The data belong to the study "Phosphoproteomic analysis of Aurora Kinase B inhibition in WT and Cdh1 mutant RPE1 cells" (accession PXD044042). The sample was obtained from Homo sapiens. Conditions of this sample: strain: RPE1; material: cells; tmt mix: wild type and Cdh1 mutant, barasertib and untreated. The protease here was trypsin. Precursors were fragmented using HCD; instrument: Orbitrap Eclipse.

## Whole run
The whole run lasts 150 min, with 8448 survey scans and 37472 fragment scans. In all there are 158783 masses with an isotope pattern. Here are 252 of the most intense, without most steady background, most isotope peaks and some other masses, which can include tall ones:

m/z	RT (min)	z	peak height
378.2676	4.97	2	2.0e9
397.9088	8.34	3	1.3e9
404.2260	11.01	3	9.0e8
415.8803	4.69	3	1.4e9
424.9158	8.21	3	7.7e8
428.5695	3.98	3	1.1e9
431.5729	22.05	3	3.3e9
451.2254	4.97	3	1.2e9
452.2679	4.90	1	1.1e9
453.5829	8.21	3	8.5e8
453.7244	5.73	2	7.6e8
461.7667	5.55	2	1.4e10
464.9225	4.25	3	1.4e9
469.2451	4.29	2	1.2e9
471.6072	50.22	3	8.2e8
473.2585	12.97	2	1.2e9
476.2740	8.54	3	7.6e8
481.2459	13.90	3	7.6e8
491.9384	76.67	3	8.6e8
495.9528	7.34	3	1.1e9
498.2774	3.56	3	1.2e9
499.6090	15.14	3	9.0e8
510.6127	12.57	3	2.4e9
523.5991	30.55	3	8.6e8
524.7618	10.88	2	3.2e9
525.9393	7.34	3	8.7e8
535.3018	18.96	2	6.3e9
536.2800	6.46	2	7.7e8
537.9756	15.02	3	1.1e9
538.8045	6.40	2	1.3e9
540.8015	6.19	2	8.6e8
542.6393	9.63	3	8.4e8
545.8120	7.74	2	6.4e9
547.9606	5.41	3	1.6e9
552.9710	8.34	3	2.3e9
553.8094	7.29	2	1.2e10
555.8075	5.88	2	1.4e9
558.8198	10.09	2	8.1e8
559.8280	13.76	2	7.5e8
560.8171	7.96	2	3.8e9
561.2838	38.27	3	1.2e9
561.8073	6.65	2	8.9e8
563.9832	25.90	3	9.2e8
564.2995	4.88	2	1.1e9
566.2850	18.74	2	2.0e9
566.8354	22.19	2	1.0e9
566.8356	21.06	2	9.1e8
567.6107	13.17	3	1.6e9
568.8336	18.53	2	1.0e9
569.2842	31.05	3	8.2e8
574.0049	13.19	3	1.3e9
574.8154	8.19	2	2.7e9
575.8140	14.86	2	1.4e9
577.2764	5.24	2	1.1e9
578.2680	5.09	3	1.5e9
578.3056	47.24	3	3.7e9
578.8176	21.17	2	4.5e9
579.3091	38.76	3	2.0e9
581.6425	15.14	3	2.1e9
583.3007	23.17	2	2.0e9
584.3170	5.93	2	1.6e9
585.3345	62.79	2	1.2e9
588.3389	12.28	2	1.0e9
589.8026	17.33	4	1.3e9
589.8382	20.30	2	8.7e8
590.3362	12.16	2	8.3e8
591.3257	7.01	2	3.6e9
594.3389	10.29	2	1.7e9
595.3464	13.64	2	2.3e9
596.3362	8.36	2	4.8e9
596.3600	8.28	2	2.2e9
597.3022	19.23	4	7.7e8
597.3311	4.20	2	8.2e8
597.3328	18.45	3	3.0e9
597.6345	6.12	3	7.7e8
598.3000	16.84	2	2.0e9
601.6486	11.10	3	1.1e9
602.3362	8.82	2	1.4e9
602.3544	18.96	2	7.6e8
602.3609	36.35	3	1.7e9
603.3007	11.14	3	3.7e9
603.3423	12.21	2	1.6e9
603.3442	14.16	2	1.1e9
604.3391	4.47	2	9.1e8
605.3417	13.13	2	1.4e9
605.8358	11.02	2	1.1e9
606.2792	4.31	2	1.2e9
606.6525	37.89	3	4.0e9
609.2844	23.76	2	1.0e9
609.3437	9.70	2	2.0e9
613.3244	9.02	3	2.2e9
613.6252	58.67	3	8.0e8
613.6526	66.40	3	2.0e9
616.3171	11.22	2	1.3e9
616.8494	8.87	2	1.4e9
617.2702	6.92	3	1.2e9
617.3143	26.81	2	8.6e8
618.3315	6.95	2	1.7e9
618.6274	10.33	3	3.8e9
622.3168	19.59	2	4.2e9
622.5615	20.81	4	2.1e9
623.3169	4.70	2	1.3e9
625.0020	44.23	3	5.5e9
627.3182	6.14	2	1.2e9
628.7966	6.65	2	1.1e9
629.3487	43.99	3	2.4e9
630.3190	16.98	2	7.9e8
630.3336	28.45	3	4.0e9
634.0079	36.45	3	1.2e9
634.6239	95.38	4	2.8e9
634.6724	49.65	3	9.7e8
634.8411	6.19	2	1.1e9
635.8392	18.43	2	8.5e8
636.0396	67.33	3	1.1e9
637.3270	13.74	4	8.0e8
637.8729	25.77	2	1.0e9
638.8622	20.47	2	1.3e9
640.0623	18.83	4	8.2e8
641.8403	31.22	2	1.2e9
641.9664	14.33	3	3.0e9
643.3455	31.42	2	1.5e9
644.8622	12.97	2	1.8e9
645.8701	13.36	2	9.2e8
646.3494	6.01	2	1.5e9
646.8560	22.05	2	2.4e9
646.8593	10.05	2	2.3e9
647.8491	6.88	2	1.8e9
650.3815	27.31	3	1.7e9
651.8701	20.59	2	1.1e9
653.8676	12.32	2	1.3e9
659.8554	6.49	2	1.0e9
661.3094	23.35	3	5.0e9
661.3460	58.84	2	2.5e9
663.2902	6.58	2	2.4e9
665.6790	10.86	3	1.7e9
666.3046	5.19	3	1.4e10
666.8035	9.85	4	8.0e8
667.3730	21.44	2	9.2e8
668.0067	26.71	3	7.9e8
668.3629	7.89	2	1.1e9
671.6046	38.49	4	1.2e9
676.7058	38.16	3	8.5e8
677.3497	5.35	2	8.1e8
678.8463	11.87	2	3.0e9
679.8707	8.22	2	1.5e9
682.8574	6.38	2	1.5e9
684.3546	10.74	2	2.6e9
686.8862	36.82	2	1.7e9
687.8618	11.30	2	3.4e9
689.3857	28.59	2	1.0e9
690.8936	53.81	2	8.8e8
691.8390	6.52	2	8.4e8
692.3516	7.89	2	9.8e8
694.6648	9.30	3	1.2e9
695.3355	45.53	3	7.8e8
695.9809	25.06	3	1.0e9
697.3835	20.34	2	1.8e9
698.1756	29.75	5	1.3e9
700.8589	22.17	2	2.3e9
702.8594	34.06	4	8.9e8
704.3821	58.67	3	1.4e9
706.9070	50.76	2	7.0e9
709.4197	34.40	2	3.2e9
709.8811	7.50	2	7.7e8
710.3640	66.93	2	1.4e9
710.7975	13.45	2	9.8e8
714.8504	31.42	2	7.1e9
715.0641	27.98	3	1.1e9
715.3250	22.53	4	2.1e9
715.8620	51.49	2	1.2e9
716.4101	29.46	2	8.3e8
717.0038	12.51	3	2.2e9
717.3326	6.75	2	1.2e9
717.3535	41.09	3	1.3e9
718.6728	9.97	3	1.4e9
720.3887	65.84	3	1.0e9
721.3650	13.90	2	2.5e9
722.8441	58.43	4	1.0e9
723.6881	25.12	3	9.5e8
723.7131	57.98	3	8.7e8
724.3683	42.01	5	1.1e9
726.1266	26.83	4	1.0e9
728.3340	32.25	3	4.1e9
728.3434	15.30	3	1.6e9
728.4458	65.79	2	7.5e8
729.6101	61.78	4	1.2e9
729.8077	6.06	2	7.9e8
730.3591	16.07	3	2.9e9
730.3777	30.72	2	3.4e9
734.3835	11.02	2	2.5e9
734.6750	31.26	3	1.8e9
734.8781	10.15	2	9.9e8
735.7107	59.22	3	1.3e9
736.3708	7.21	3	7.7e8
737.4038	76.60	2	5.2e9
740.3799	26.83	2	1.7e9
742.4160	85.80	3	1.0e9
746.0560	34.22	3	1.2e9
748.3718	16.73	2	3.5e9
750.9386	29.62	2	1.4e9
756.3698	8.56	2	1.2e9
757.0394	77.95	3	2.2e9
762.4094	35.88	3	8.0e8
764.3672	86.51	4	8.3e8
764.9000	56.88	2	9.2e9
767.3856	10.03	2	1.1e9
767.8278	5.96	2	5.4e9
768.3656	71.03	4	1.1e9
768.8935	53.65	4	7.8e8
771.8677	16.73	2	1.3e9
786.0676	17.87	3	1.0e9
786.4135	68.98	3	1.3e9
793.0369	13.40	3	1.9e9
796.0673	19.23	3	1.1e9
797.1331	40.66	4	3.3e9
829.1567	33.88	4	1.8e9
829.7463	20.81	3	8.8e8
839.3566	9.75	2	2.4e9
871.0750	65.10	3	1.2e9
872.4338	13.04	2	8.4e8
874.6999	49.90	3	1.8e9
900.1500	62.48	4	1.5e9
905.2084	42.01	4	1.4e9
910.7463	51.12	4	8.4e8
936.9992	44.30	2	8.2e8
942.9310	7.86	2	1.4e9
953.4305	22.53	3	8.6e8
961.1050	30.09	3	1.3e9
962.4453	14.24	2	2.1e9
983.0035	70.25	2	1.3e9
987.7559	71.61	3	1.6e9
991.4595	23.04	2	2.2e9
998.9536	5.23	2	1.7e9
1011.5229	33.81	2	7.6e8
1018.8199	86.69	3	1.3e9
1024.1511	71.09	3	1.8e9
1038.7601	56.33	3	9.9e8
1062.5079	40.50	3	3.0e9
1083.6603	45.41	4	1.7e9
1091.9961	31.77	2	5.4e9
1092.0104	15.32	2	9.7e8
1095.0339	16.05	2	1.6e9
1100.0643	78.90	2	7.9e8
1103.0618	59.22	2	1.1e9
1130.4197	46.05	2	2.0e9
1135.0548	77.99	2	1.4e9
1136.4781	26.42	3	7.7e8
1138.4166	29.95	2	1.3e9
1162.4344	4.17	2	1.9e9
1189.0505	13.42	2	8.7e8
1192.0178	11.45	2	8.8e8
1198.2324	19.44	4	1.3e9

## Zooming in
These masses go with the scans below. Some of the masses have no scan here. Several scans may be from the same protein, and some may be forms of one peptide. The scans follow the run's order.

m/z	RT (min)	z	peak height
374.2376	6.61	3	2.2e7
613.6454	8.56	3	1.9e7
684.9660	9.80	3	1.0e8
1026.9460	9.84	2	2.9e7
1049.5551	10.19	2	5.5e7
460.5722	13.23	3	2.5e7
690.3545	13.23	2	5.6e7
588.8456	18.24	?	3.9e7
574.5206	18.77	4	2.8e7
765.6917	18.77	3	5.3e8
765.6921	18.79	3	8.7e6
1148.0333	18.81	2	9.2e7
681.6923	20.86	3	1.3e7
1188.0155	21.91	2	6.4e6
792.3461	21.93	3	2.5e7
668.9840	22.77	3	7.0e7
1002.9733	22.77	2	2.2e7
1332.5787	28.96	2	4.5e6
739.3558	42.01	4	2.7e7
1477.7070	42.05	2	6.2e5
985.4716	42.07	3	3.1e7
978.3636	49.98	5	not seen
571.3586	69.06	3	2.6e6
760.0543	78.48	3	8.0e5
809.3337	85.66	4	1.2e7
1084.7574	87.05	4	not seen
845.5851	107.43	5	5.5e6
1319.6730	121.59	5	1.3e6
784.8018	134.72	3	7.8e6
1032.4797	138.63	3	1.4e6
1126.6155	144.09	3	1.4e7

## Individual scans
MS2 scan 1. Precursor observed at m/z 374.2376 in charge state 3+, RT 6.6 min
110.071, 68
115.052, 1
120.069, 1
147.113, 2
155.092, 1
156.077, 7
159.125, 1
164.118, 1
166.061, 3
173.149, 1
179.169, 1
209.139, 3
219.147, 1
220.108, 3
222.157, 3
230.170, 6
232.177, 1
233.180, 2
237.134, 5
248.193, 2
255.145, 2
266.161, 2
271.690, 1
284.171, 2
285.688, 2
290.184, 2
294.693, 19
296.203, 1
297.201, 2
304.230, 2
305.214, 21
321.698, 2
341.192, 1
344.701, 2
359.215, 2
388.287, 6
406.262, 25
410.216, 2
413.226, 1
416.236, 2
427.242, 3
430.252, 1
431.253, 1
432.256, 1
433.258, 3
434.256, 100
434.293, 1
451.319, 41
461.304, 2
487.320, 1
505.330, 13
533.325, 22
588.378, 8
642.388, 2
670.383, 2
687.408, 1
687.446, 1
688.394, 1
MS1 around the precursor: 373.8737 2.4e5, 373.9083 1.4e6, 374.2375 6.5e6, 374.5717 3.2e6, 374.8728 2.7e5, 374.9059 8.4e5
What it could be: none found

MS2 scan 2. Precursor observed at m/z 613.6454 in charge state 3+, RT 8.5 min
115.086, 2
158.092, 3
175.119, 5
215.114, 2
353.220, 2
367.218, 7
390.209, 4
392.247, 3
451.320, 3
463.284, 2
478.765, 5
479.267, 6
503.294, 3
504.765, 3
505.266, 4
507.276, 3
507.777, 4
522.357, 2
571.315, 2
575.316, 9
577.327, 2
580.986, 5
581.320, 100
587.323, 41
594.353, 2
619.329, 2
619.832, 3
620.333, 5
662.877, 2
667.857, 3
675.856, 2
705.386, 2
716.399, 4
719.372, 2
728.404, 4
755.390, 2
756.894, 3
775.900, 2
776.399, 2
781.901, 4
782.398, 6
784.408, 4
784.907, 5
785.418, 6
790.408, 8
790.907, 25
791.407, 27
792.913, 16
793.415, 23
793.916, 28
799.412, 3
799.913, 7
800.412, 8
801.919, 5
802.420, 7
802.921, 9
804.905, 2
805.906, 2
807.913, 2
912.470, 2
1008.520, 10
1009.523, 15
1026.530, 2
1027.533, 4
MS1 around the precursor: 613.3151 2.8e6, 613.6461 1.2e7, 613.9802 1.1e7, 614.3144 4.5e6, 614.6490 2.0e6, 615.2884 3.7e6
What it could be:
1. [+304.2071]-SAGGRPGS[+79.9663]GPQLGTGR - very strong, 99%
From: PDZ domain-containing protein GIPC1 (GIPC1, O14908)
Peaks accounted for:
1008.520 → y11-98
367.218 → b5^2
479.267 → b8-98^2 iso1
175.119 → y1
478.765 → b8-98^2
620.333 → b11-98^2 iso1
580.986 → p-98^3
390.209 → y4
716.399 → b5-17
728.404 → y7
507.777 → b9-98^2 iso1
619.832 → b11-98^2
507.276 → b9-98^2
503.294 → y5
158.092 → y1-17
504.765 → y11-98^2
392.247 → b1
215.114 → y2-17
463.284 → b2
577.327 → b4

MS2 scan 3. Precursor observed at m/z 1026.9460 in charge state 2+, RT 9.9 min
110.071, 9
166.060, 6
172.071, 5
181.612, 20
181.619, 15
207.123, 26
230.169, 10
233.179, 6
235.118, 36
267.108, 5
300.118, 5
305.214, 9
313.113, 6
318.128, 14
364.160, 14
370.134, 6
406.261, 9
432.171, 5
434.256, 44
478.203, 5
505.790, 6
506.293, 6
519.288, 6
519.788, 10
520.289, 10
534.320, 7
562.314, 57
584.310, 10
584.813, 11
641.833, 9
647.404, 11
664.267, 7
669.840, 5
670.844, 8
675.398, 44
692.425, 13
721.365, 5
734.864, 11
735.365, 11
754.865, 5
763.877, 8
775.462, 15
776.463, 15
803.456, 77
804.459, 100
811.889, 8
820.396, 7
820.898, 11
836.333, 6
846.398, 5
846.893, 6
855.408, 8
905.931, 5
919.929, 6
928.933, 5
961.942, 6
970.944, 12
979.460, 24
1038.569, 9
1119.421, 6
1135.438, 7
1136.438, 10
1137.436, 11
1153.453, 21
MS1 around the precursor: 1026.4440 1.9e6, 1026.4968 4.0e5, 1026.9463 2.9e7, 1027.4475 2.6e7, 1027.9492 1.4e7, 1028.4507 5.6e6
What it could be:
1. [+304.2071]-EQLQPHENGEGNS[+79.9663]ET - strong, 85%
2. [+304.2071]-EQLQPHENGEGNSET[+79.9663] - very weak, 5%
Localization is not certain.
From: Integrin alpha-V (ITGAV, P06756)
Peaks accounted for, assuming the first:
803.456 → b4
562.314 → b2
675.398 → b3
434.256 → b1
775.462 → a4
776.463 → a4 iso1
318.128 → y3-98
364.160 → internal PHE
647.404 → a3
406.261 → a1
110.071 → imm H
305.214 → cleaved tag
534.320 → a2
664.267 → internal PHENGE
478.203 → internal PHEN
432.171 → y4-98

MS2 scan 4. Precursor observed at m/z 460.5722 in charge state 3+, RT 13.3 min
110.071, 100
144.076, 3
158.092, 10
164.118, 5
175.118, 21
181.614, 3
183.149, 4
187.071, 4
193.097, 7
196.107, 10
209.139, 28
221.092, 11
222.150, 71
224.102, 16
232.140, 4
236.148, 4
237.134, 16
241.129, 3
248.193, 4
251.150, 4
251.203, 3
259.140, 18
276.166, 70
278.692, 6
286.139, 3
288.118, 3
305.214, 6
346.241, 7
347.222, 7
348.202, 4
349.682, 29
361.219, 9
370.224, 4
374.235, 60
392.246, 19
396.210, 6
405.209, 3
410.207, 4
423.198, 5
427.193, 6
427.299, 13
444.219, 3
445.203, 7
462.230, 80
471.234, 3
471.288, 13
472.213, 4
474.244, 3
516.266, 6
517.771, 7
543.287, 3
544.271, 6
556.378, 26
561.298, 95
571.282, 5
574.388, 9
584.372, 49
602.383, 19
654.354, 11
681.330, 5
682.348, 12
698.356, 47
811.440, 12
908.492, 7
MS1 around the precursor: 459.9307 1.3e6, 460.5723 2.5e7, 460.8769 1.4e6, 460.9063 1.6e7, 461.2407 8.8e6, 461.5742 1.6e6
What it could be:
1. [+304.2071]-S[+79.9663]PLHVGETR - very strong, 99%
From: Transcription intermediary factor 1-alpha (TRIM24, O15164)
Peaks accounted for:
110.071 → imm H
561.298 → y5
462.230 → y4
276.166 → y2
584.372 → b3-98
698.356 → y6
349.682 → y6^2
209.139 → internal HV-28
175.118 → y1
259.140 → y2-17
237.134 → internal HV
471.288 → b2-98
682.348 → b3
811.440 → y7
654.354 → a3
158.092 → y1-17
361.219 → b4-98^2
908.492 → y8
445.203 → y4-17
305.214 → cleaved tag
544.271 → y5-17
423.198 → internal HVGE
681.330 → y6-17
472.213 → b1
410.207 → b4^2
251.150 → internal LH
187.071 → internal GE
348.202 → internal PLH
288.118 → internal GET
444.219 → a1
543.287 → y5-18
286.139 → internal VGE
405.209 → y3

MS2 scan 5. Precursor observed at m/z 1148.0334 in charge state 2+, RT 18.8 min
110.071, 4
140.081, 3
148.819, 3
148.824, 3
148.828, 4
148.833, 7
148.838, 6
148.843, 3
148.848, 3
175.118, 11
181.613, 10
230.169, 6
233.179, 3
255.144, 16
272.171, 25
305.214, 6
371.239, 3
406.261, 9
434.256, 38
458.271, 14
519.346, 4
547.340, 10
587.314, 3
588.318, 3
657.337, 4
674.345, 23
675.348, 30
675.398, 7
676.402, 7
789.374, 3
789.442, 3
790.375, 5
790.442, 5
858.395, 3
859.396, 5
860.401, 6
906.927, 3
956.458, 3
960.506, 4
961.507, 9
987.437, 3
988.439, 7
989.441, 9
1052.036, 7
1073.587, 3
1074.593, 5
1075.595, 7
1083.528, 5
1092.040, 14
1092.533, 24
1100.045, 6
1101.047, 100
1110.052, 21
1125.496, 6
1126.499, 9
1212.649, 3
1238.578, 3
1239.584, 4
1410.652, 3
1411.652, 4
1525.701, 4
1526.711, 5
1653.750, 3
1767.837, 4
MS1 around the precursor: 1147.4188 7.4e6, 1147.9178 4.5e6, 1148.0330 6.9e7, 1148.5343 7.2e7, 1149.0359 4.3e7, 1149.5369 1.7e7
What it could be:
1. [+304.2071]-EIQNGNLHES[+79.9663]DSESVPR - very strong, 99%
From: Kinectin (KTN1, Q86UP2)
Peaks accounted for:
434.256 → b1
272.171 → y2
674.345 → y6
255.144 → y2-17
458.271 → y4
175.118 → y1
547.340 → b2
406.261 → a1
675.398 → b3
305.214 → cleaved tag
110.071 → imm H
519.346 → a2
960.506 → b6
789.442 → b4
789.374 → y7
371.239 → y3
858.395 → y8-98
1073.587 → b7
987.437 → y9-98
587.314 → y5

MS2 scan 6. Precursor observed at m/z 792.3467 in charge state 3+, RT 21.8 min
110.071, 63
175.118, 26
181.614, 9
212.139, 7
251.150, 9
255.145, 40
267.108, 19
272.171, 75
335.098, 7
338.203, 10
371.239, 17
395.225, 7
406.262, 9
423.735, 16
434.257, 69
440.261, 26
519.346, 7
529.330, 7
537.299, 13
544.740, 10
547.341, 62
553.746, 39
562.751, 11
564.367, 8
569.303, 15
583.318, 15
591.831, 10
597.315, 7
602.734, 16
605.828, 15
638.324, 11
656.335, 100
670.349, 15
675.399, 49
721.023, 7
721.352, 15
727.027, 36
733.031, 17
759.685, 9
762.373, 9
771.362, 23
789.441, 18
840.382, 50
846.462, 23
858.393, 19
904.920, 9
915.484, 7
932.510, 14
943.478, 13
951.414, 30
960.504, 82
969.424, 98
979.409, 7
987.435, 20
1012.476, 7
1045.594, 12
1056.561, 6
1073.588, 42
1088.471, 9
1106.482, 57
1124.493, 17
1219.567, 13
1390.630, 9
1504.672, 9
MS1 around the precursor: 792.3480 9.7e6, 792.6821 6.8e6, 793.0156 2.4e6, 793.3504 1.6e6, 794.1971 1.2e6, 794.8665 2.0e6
Against scan 5, the neutral mass is about 79.97 Da heavier. The peaks in common include that scan's b2, b3, b4, b6, b7, y1, y2 and y3.
What it could be:
1. [+304.2071]-EIQNGNLHES[+79.9663]DSES[+79.9663]VPR - very strong, 98%
From: Kinectin (KTN1, Q86UP2)
Peaks accounted for:
656.335 → y6-98
960.504 → b6
272.171 → y2
434.257 → b1
110.071 → imm H
547.341 → b2
675.399 → b3
1073.588 → b7
255.145 → y2-17
440.261 → y4-98
175.118 → y1
771.362 → y7-98
846.462 → b5
267.108 → internal HE
789.441 → b4
371.239 → y3
602.734 → y10-98^2
605.828 → b8^2
569.303 → y5-98
670.349 → b9^2
932.510 → a6
943.478 → b6-17
1045.594 → a7
406.262 → a1
759.685 → p-98^3
762.373 → b11-98^2
251.150 → internal LH
519.346 → a2
529.330 → b2-18
597.315 → b8-17^2
1056.561 → b7-17

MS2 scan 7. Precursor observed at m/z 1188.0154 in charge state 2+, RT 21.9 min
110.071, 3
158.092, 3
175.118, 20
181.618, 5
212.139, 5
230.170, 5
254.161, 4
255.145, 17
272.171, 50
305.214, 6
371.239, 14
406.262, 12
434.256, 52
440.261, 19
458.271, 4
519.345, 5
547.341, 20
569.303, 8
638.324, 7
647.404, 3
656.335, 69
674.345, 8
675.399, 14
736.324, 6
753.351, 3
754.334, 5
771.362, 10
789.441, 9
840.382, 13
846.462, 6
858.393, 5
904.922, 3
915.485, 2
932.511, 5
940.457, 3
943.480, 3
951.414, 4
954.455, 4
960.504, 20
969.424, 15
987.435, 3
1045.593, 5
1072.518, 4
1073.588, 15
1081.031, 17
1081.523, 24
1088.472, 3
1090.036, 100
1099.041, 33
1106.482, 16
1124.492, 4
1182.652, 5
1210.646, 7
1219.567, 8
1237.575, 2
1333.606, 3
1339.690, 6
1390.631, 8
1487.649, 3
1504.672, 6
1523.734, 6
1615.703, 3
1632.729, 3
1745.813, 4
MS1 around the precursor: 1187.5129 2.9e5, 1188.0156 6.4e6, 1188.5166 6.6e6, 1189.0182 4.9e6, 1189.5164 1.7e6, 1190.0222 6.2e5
The same neutral mass as scan 6, in a different charge state and at about the same time. The peaks in common include scan 6's b3, b4, b5, b6, b7, y1, y2 and y3.
What it could be:
1. [+304.2071]-EIQNGNLHES[+79.9663]DSES[+79.9663]VPR - weak, 55%
2. [+304.2071]-EIQNGNLHES[+79.9663]DS[+79.9663]ESVPR - weak, 45%
Localization is not certain.
From: Kinectin (KTN1, Q86UP2)
Peaks accounted for, assuming the first:
656.335 → y6-98
434.256 → b1
272.171 → y2
960.504 → b6
547.341 → b2
175.118 → y1
440.261 → y4-98
255.145 → y2-17
1073.588 → b7
675.399 → b3
371.239 → y3
406.262 → a1
771.362 → y7-98
789.441 → b4
569.303 → y5-98
1210.646 → b8
1523.734 → b11-98
305.214 → cleaved tag
846.462 → b5
1339.690 → b9
519.345 → a2
1045.593 → a7
1182.652 → a8
932.511 → a6
254.161 → y2-18
943.480 → b6-17
647.404 → a3
110.071 → imm H
158.092 → y1-17

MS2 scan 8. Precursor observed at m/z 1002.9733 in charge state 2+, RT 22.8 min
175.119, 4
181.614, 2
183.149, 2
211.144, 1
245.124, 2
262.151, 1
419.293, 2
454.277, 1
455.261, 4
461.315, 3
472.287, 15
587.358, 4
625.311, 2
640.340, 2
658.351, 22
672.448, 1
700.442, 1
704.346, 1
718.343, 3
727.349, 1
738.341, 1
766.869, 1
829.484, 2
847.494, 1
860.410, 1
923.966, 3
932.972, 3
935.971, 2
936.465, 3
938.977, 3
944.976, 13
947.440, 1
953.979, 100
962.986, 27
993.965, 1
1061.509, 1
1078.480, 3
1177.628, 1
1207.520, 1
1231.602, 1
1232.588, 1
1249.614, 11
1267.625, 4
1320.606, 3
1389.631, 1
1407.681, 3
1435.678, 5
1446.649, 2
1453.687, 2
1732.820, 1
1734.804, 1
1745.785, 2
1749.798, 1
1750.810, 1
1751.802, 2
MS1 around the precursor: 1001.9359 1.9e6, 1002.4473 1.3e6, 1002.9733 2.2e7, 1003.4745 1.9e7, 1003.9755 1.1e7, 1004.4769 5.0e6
What it could be:
1. [+304.2071]-RGS[+79.9663]LEMSSDGEPLSR - very strong, 99%
From: Zinc finger protein AEBP2 (AEBP2, Q6ZN18)
Peaks accounted for:
953.979 → p-98^2
658.351 → y6
472.287 → y4
1249.614 → b9-98
1435.678 → b11-98
175.119 → y1
587.358 → b3-98
455.261 → y4-17
1078.480 → y10
461.315 → b1
718.343 → b11-98^2
1320.606 → y12
1446.649 → y14-98
183.149 → internal PL-28
829.484 → b5-98
640.340 → y6-18
245.124 → y2-17
625.311 → b9-98^2
766.869 → b12-98^2
947.440 → y9
1389.631 → y13-98
454.277 → y4-18
211.144 → internal PL
700.442 → b4-98
1207.520 → y11
262.151 → y2
860.410 → y8
993.965 → p-18^2

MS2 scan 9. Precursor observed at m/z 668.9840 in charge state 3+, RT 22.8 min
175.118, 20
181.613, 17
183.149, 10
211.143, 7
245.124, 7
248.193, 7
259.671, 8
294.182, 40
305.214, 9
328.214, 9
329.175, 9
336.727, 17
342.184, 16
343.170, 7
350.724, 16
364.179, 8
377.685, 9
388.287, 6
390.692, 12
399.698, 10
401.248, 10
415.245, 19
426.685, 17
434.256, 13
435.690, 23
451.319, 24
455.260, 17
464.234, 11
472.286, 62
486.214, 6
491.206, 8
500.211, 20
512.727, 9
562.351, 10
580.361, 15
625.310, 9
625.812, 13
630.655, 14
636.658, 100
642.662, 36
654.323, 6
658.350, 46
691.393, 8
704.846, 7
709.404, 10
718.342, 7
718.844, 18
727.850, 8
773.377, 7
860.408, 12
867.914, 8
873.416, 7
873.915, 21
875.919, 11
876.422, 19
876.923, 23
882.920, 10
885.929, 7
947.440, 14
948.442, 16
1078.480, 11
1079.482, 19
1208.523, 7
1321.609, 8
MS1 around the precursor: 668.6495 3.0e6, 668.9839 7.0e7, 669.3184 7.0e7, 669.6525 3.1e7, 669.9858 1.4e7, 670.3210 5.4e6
The same neutral mass as scan 8, at another charge and at about the same time. The peaks in common include scan 8's y1, y4, y6, y8, y9 and y10.
What it could be:
1. [+304.2071]-RGS[+79.9663]LEMSSDGEPLSR - very strong, 99%
From: Zinc finger protein AEBP2 (AEBP2, Q6ZN18)
Peaks accounted for:
472.286 → y4
658.350 → y6
294.182 → b3-98^2
175.118 → y1
415.245 → b5-98^2
455.260 → y4-17
948.442 → y9 iso1
350.724 → b4-98^2
947.440 → y9
625.812 → b9-98^2 iso1
860.408 → y8
464.234 → b5^2
1078.480 → y10
305.214 → cleaved tag
625.310 → b9-98^2
259.671 → b2^2
718.342 → b11-98^2
245.124 → y2-17
343.170 → b3^2
773.377 → y7

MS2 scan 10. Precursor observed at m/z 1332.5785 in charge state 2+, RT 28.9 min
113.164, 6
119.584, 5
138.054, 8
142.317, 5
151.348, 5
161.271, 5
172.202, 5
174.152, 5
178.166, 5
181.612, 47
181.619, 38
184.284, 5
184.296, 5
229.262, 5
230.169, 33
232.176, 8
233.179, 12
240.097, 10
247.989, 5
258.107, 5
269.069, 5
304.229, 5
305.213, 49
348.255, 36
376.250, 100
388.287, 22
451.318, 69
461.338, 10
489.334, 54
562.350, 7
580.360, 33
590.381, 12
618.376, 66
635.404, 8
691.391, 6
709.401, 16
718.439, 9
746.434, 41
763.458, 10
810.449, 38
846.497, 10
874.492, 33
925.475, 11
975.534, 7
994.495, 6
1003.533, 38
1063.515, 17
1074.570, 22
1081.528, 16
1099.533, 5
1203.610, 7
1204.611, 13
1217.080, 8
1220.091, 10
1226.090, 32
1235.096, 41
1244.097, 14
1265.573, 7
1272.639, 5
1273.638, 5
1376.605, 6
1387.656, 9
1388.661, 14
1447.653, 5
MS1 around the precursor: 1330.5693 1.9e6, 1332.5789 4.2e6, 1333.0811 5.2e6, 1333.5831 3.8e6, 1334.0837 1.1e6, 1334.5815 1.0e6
What it could be:
1. [+304.2071]-ALEQQEAES[+79.9663]DSS[+79.9663]DTEEK[+304.2071] - moderate, 80%
2. [+304.2071]-ALEQQEAES[+79.9663]DS[+79.9663]SDTEEK[+304.2071] - very weak, 15%
Localization is not certain.
From: Protein MAK16 homolog (MAK16, Q9BXY0)
Peaks accounted for, assuming the first:
376.250 → b1
451.318 → y1
618.376 → b3
489.334 → b2
305.213 → cleaved tag
746.434 → b4
810.449 → y4
1003.533 → b6
348.255 → a1
580.360 → y2
874.492 → b5
1074.570 → b7
709.401 → y3
1081.528 → y7-98
1388.661 → b10-98 iso1
590.381 → a3
925.475 → y5
461.338 → a2
846.497 → a5
240.097 → internal EQ-18
718.439 → a4
1387.656 → b10-98
1203.610 → b8
562.350 → y2-18
975.534 → a6
994.495 → y6-98
691.391 → y3-18
1273.638 → b9-98 iso1
258.107 → internal EQ
1272.639 → b9-98

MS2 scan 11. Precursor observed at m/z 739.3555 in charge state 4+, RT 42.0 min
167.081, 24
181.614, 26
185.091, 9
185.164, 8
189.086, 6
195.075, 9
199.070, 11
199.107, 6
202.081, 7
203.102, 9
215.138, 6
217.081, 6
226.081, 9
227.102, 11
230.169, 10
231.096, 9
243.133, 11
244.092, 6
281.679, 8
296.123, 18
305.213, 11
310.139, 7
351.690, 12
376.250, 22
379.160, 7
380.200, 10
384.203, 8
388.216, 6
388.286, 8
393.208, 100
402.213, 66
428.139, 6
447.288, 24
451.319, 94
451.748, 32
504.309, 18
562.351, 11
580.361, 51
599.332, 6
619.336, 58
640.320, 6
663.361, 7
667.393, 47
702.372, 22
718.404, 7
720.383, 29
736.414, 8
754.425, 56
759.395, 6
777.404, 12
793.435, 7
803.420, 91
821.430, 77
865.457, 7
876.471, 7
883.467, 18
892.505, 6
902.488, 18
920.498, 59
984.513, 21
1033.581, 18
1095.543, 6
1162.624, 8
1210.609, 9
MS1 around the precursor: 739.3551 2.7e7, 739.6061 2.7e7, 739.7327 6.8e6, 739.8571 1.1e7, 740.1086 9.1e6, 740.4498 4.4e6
What it could be:
1. [+304.2071]-AAGDTTVIENSDVS[+79.9663]PETESSEK[+304.2071] - strong, 90%
2. [+304.2071]-AAGDTTVIENS[+79.9663]DVSPETESSEK[+304.2071] - very weak, 10%
Localization is not certain.
From: Kinectin (KTN1, Q86UP2)
Peaks accounted for, assuming the first:
451.319 → y1
803.420 → b6-18
821.430 → b6
920.498 → b7
619.336 → b4
754.425 → y4
580.361 → y2
667.393 → y3
720.383 → b5
447.288 → b2
376.250 → b1
702.372 → b5-18
984.513 → y6
883.467 → y5
504.309 → b3
902.488 → b7-18
1033.581 → b8
199.070 → internal DT-18
243.133 → internal IE
562.351 → y2-18
305.213 → cleaved tag
227.102 → internal PE
203.102 → internal TT
226.081 → internal EN-18
231.096 → internal ET
1210.609 → y8
185.091 → internal TT-18
1162.624 → b9
281.679 → y2-18^2
736.414 → y4-18
865.457 → y5-18
793.435 → a6
202.081 → internal NS
1095.543 → y7-18
199.107 → internal PE-28
217.081 → internal DT
244.092 → internal EN
189.086 → internal DT-28
215.138 → internal IE-28
640.320 → y9-98^2
892.505 → a7

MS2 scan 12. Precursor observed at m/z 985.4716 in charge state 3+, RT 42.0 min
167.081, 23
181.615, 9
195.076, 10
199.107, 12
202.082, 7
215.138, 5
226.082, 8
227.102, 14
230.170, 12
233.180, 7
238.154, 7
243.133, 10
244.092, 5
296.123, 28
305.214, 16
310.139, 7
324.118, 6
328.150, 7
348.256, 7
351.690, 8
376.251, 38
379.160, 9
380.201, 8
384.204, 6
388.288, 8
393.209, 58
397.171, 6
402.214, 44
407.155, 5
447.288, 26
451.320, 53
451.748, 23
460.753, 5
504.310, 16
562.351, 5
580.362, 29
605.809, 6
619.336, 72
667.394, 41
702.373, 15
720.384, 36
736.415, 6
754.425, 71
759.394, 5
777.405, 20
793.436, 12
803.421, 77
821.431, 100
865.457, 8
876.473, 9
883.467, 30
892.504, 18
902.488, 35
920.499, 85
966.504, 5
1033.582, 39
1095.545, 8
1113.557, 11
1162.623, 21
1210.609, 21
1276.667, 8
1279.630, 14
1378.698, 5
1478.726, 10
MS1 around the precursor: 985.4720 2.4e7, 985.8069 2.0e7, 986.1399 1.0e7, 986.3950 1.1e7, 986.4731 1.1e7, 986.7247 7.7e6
Same neutral mass as scan 11, at another charge and at about the same time. The peaks in common include scan 11's b8, b9, y1, y2, y3, y4, y5 and y8.
What it could be:
1. [+304.2071]-AAGDTTVIENSDVS[+79.9663]PETESSEK[+304.2071] - very strong, 99%
From: Kinectin (KTN1, Q86UP2)
Peaks accounted for:
821.431 → b6
920.499 → b7
803.421 → b6-18
619.336 → b4
754.425 → y4
451.320 → y1
667.394 → y3
1033.582 → b8
376.251 → b1
720.384 → b5
902.488 → b7-18
883.467 → y5
580.362 → y2
447.288 → b2
1210.609 → y8
1162.623 → b9
892.504 → a7
305.214 → cleaved tag
504.310 → b3
702.373 → b5-18
1279.630 → y9-98
227.102 → internal PE
199.107 → internal PE-28
793.436 → a6
1113.557 → y7
1478.726 → b12
243.133 → internal IE
1095.545 → y7-18
865.457 → y5-18
1276.667 → b10
226.082 → internal EN-18
328.150 → internal PET
202.082 → internal NS
310.139 → internal PET-18
348.256 → a1
736.415 → y4-18
605.809 → y8^2
562.351 → y2-18
1378.698 → y10-98
215.138 → internal IE-28
966.504 → y6-18
244.092 → internal EN

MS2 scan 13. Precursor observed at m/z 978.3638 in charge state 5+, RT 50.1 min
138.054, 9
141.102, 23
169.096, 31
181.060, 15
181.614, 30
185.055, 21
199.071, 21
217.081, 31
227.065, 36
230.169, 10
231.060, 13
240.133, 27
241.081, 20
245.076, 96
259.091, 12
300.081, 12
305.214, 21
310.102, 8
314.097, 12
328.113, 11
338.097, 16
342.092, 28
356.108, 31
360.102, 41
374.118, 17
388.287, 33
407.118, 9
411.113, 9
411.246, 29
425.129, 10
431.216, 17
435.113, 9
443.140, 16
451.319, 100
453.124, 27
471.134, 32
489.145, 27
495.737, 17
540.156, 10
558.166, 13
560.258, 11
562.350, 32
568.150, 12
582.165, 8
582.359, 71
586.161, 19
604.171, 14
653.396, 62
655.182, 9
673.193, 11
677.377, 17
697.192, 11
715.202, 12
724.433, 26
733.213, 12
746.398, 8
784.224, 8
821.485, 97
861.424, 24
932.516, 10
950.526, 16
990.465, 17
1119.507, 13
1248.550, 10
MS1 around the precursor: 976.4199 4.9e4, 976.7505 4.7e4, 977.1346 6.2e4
What it could be: none found

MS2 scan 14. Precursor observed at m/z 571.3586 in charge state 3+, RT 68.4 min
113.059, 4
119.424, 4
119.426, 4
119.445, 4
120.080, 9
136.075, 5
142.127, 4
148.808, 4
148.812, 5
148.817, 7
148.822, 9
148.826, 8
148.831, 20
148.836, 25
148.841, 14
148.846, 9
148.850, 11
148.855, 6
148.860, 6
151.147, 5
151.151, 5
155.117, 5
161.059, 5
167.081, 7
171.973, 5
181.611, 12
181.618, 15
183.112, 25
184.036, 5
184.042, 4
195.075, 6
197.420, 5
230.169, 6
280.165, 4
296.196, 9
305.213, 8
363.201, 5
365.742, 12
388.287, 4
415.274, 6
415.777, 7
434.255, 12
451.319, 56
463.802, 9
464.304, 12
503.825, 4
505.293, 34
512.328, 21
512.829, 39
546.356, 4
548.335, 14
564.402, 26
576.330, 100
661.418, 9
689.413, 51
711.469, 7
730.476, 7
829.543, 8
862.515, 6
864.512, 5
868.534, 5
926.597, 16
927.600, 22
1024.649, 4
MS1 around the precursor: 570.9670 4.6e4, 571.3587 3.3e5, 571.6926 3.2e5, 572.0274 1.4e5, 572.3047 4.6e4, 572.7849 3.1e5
What it could be: no peptide assigned

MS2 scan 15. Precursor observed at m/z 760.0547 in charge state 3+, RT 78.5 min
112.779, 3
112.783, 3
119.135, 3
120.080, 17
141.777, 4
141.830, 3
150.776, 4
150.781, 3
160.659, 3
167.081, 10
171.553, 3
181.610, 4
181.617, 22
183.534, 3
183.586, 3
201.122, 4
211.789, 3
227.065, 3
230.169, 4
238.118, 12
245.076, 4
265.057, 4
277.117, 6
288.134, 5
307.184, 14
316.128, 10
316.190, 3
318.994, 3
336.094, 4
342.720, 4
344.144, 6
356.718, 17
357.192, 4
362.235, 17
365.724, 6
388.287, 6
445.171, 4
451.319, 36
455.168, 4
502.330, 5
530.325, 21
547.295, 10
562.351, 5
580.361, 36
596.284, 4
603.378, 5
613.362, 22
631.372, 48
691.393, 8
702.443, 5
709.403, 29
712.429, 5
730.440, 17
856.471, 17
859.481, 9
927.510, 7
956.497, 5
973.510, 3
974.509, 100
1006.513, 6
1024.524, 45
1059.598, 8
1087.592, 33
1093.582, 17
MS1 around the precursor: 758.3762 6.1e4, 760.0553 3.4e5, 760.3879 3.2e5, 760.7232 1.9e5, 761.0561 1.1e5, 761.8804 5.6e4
What it could be:
1. [+304.2071]-GPATVEDLPS[+79.9663]AFEEK[+304.2071] - very strong, 99%
From: PDZ domain-containing protein GIPC1 (GIPC1, O14908)
Peaks accounted for:
974.509 → b7
631.372 → b4
580.361 → y2
451.319 → y1
1087.592 → b8
709.403 → y3
613.362 → b4-18
530.325 → b3
362.235 → b1
120.080 → imm F
1093.582 → y7-98
730.440 → b5
856.471 → y4
547.295 → y7-98^2
859.481 → b6
1059.598 → a8
691.393 → y3-18
927.510 → y5
277.117 → internal FE
344.144 → internal VED
603.378 → a4
712.429 → b5-18
562.351 → y2-18
702.443 → a5
502.330 → a3
956.497 → b7-18
265.057 → internal PS[+79.9663]
596.284 → y7^2
245.076 → internal ED
201.122 → internal TV
336.094 → internal PS[+79.9663]A
227.065 → internal ED-18

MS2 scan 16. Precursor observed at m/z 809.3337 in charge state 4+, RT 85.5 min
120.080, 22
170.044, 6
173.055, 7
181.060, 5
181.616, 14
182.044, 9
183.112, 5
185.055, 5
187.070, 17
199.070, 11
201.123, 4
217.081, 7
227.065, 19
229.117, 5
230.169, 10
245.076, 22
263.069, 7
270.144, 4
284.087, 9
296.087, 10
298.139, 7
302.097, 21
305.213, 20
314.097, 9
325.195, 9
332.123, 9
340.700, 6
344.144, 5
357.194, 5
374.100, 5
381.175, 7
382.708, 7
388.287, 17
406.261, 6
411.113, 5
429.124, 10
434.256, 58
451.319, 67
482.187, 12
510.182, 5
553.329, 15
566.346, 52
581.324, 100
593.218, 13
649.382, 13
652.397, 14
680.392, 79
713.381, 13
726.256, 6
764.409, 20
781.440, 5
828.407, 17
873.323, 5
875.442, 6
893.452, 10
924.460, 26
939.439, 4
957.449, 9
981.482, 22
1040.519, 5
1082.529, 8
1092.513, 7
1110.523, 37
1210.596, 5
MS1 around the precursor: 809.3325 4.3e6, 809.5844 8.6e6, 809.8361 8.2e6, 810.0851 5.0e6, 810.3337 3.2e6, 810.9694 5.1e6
What it could be:
1. [+304.2071]-EFVEDGEVDES[+79.9663]DIS[+79.9663]DFEDM[+15.9949]DK[+304.2071] - very strong, 99%
From: Protein MAK16 homolog (MAK16, Q9BXY0)
Peaks accounted for:
581.324 → b2
680.392 → b3
451.319 → y1
434.256 → b1
566.346 → y2
1110.523 → b7
924.460 → b5
120.080 → imm F
981.482 → b6
245.076 → internal ED
302.097 → internal EDG
764.409 → y4-64
305.213 → cleaved tag
227.065 → internal ED-18
187.070 → internal GE
828.407 → y4
553.329 → a2
652.397 → a3
649.382 → y3-64
713.381 → y3
893.452 → y5-64
325.195 → y3-64^2
957.449 → y5
284.087 → internal EDG-18
1082.529 → a7
173.055 → internal DG
217.081 → internal ED-28
263.069 → internal DM[+15.9949]
1092.513 → b7-18
406.261 → a1
1040.519 → y6-64
357.194 → y3^2
344.144 → internal VED
229.117 → internal VE
201.123 → internal VE-28
939.439 → y5-18

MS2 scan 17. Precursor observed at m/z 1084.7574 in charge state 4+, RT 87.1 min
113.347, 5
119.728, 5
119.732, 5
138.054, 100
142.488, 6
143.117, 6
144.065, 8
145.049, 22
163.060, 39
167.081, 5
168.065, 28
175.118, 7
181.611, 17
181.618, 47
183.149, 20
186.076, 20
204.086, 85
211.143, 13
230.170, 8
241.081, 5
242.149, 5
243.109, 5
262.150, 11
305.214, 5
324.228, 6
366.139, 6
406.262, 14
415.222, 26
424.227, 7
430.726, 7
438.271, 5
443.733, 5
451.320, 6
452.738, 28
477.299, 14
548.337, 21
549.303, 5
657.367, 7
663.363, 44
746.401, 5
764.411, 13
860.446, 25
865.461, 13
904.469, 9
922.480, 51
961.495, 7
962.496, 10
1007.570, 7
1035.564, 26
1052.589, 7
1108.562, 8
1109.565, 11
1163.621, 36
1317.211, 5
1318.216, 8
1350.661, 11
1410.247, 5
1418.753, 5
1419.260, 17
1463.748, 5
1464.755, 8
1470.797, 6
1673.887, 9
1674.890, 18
What it could be:
1. [+304.2071]-TAADTTGLQPILNQFTPAN[+1702.5813]ISR - strong, 90%
From: Integrin alpha-V (ITGAV, P06756)
Peaks accounted for:
138.054 → oxonium HexNAc fragment
204.086 → oxonium HexNAc
922.480 → b7
663.363 → b4
1163.621 → b9
168.065 → oxonium HexNAc-2H2O
1035.564 → b8
548.337 → b3
186.076 → oxonium HexNAc-H2O
183.149 → internal PI-28
1419.260 → Y1^2 iso1
477.299 → b2
406.262 → b1
764.411 → b5
865.461 → b6
211.143 → internal PI
262.150 → y2
904.469 → b7-18
144.065 → oxonium HexNAc fragment
1007.570 → a8
175.118 → y1
657.367 → y6
366.139 → oxonium HexHexNAc
324.228 → internal PIL
1470.797 → y13
1418.753 → Y1^2
242.149 → internal LQ
438.271 → internal PILN
746.401 → b5-18
305.214 → cleaved tag
1317.211 → Y0^2
243.109 → internal NQ

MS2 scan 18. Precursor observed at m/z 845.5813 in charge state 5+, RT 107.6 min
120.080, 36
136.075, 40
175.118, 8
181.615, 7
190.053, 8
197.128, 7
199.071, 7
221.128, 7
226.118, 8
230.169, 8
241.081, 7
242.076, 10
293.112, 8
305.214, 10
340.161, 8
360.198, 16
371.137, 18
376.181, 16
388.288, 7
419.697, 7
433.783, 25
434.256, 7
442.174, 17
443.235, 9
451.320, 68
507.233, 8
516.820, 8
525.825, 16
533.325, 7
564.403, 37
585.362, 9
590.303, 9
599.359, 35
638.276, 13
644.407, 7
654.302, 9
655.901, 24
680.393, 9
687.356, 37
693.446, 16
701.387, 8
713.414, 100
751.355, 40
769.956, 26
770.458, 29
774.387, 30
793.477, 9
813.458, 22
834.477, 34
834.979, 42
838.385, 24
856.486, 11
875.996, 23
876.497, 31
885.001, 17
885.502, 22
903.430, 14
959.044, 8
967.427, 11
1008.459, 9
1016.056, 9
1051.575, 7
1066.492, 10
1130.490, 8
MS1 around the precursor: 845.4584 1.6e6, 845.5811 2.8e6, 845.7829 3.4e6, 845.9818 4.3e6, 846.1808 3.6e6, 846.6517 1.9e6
What it could be:
1. [+304.2071]-EK[+304.2071]PSFIDLETFNAGS[+79.9663]DVGSDS[+79.9663]EYESPFM[+15.9949]GGAR - very weak, 25%
2. [+304.2071]-EK[+304.2071]PSFIDLETFNAGSDVGS[+79.9663]DS[+79.9663]EYESPFM[+15.9949]GGAR - very weak, 20%
3. [+304.2071]-EK[+304.2071]PSFIDLETFNAGS[+79.9663]DVGS[+79.9663]DSEYESPFM[+15.9949]GGAR - very weak, 20%
4. [+304.2071]-EK[+304.2071]PSFIDLET[+79.9663]FNAGS[+79.9663]DVGSDSEYESPFM[+15.9949]GGAR - very weak, 10%
Localization is not certain.
From: Zinc transporter ZIP3 (SLC39A3, Q9BRY0), if the peptide is right
Peaks accounted for, assuming the first:
713.414 → b7^2
834.979 → b9^2 iso1
751.355 → y7
136.075 → imm Y
687.356 → y7-64
120.080 → imm F
599.359 → b5^2
834.477 → b9^2
876.497 → b10-18^2 iso1
774.387 → y8-64
770.458 → b8^2 iso1
769.956 → b8^2
433.783 → b2^2
838.385 → y8
655.901 → b6^2
875.996 → b10-18^2
885.502 → b10^2 iso1
885.001 → b10^2
376.181 → y7^2
360.198 → y4
525.825 → b4^2
903.430 → y9-64
967.427 → y9
1066.492 → y10-64
305.214 → cleaved tag
443.235 → y5-64
654.302 → y6
590.303 → y6-64
293.112 → internal EY
175.118 → y1
516.820 → b4-18^2
507.233 → y5
1130.490 → y10
419.697 → y8^2
434.256 → b1

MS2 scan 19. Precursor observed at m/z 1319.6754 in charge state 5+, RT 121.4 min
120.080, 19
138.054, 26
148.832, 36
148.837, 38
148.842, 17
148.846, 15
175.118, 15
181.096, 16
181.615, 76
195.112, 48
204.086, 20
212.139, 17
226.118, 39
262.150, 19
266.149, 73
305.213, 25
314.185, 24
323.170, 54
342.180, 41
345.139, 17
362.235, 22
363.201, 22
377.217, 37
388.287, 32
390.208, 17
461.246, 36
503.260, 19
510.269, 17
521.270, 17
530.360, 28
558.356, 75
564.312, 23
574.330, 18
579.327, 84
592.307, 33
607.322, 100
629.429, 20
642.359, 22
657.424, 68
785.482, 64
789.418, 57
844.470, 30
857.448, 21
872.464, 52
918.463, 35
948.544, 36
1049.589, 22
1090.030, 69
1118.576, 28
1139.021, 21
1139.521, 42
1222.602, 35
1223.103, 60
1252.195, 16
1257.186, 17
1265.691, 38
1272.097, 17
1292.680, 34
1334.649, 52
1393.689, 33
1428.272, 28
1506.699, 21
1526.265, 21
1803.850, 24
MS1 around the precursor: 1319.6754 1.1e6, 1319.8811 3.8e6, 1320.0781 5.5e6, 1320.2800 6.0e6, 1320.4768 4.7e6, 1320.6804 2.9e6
What it could be: no reliable match

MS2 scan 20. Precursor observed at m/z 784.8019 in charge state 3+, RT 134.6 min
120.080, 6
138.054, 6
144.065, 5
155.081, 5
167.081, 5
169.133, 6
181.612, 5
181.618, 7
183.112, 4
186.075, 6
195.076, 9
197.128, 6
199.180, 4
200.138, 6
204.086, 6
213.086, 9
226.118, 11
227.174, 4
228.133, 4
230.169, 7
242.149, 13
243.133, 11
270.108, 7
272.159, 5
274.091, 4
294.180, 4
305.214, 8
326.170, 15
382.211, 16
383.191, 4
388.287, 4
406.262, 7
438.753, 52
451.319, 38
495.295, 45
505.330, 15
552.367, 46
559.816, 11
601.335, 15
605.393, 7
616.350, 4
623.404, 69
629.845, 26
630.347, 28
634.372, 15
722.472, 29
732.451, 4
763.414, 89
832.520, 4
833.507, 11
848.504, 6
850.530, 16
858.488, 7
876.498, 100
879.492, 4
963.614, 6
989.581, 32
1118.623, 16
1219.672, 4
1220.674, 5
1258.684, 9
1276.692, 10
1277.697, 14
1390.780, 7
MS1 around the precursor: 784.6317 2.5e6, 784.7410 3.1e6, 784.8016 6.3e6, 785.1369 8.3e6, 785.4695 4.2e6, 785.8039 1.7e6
What it could be:
1. [+304.2071]-TVEELLETGLIQVATK[+304.2071] - very strong, 99%
From: Kinectin (KTN1, Q86UP2)
Peaks accounted for:
876.498 → b5
763.414 → b4
623.404 → y3
552.367 → y2
451.319 → y1
989.581 → b6
722.472 → y4
850.530 → y5
1118.623 → b7
505.330 → b2
634.372 → b3
1277.697 → b9 iso1
242.149 → internal IQ
833.507 → y5-17
243.133 → internal EL
1276.692 → b9
1258.684 → b9-18
305.214 → cleaved tag
406.262 → b1
605.393 → y3-18
858.488 → b5-18
963.614 → y6
200.138 → internal QV-28
848.504 → a5
272.159 → internal TGL
1220.674 → b8 iso1
228.133 → internal QV
227.174 → internal LL
832.520 → y5-18
1219.672 → b8
199.180 → internal LL-28

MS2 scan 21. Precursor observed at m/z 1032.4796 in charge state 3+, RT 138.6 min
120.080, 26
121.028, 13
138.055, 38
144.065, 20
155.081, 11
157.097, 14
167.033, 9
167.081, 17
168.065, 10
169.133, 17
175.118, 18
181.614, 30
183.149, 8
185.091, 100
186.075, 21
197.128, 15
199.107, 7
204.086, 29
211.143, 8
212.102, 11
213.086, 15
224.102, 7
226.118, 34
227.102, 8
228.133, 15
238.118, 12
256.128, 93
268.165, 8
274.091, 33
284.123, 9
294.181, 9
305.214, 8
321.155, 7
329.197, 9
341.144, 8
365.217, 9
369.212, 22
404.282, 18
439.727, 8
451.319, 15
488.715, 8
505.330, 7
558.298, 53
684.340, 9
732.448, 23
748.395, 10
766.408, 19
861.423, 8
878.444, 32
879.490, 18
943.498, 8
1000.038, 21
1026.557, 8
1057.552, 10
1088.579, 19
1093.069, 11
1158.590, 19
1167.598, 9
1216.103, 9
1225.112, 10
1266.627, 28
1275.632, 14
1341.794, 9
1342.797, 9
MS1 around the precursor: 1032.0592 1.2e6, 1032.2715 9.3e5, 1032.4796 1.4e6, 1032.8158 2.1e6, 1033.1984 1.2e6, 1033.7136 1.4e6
What it could be:
1. [+42.0106]-AAAITDMADLEELSRLS[+79.9663]PLPPGS[+79.9663]PGSAAR - weak, 60%
2. [+42.0106]-AAAIT[+79.9663]DMADLEELSRLSPLPPGS[+79.9663]PGSAAR - very weak, 15%
3. [+42.0106]-AAAITDMADLEELS[+79.9663]RLSPLPPGS[+79.9663]PGSAAR - very weak, 10%
Localization is not certain.
From: Zinc finger protein AEBP2 (AEBP2, Q6ZN18)
Peaks accounted for, assuming the first:
185.091 → b2
256.128 → b3
558.298 → y6
878.444 → y10-98
369.212 → b4
1088.579 → y12-98
175.118 → y1
167.081 → b2-18
228.133 → a3
157.097 → a2
238.118 → b3-18
365.217 → internal LPPG
684.340 → y8-98
488.715 → y10^2
439.727 → y10-98^2

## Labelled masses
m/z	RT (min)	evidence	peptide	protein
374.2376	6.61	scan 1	not assigned	-
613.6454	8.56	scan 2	[+304.2071]-SAGGRPGS[+79.9663]GPQLGTGR	GIPC1
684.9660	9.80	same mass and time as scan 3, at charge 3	[+304.2071]-EQLQPHENGEGNS[+79.9663]ET (site uncertain)	ITGAV
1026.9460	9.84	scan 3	[+304.2071]-EQLQPHENGEGNS[+79.9663]ET (site uncertain)	ITGAV
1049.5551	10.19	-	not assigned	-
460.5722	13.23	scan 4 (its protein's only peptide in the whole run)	[+304.2071]-S[+79.9663]PLHVGETR	TRIM24 (rests on one peptide)
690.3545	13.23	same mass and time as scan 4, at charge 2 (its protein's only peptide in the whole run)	[+304.2071]-S[+79.9663]PLHVGETR	TRIM24 (rests on one peptide)
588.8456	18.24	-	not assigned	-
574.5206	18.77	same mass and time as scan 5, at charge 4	[+304.2071]-EIQNGNLHES[+79.9663]DSESVPR	KTN1
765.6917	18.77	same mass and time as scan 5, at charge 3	[+304.2071]-EIQNGNLHES[+79.9663]DSESVPR	KTN1
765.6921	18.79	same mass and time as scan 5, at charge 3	[+304.2071]-EIQNGNLHES[+79.9663]DSESVPR	KTN1
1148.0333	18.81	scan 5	[+304.2071]-EIQNGNLHES[+79.9663]DSESVPR	KTN1
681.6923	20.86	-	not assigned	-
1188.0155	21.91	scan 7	[+304.2071]-EIQNGNLHES[+79.9663]DSES[+79.9663]VPR (site uncertain)	KTN1
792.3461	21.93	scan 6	[+304.2071]-EIQNGNLHES[+79.9663]DSES[+79.9663]VPR	KTN1
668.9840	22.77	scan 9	[+304.2071]-RGS[+79.9663]LEMSSDGEPLSR	AEBP2
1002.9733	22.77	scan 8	[+304.2071]-RGS[+79.9663]LEMSSDGEPLSR	AEBP2
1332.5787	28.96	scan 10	[+304.2071]-ALEQQEAES[+79.9663]DSS[+79.9663]DTEEK[+304.2071] (site uncertain)	MAK16
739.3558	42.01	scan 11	[+304.2071]-AAGDTTVIENSDVS[+79.9663]PETESSEK[+304.2071] (site uncertain)	KTN1
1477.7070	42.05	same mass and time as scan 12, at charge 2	[+304.2071]-AAGDTTVIENSDVS[+79.9663]PETESSEK[+304.2071]	KTN1
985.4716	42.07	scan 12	[+304.2071]-AAGDTTVIENSDVS[+79.9663]PETESSEK[+304.2071]	KTN1
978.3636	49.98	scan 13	not assigned	-
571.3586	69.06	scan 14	not assigned	-
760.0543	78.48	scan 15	[+304.2071]-GPATVEDLPS[+79.9663]AFEEK[+304.2071]	GIPC1
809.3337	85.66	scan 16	[+304.2071]-EFVEDGEVDES[+79.9663]DIS[+79.9663]DFEDM[+15.9949]DK[+304.2071]	MAK16
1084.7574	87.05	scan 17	[+304.2071]-TAADTTGLQPILNQFTPAN[+1702.5813]ISR	ITGAV
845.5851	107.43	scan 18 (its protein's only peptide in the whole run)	[+304.2071]-EK[+304.2071]PSFIDLETFNAGS[+79.9663]DVGSDS[+79.9663]EYESPFM[+15.9949]GGAR (only a guess)	SLC39A3, if the peptide is right (rests on one peptide)
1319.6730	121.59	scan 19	not assigned	-
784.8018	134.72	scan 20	[+304.2071]-TVEELLETGLIQVATK[+304.2071]	KTN1
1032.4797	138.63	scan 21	[+42.0106]-AAAITDMADLEELSRLS[+79.9663]PLPPGS[+79.9663]PGSAAR (site uncertain)	AEBP2
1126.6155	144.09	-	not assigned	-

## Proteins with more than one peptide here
- Scans 2 and 15: 2 peptides of PDZ domain-containing protein GIPC1 (GIPC1, O14908). These scans cover residues 225-240 and 249-263 of its 333 residues.
- Scans 3 and 17: 2 peptides of Integrin alpha-V (ITGAV, P06756). These scans cover residues 597-618 and 1034-1048 of its 1048 residues.
- Scans 5, 6, 7, 11, 12 and 20: 3 peptides of Kinectin (KTN1, Q86UP2). These scans cover residues 66-82, 746-761 and 1300-1321 of its 1357 residues.
- Scans 8, 9 and 21: 2 peptides of Zinc finger protein AEBP2 (AEBP2, Q6ZN18). These scans cover residues 2-30 and 204-218 of its 517 residues.
- Scans 10 and 16: 2 peptides of Protein MAK16 homolog (MAK16, Q9BXY0). These scans cover residues 189-205 and 219-239 of its 300 residues.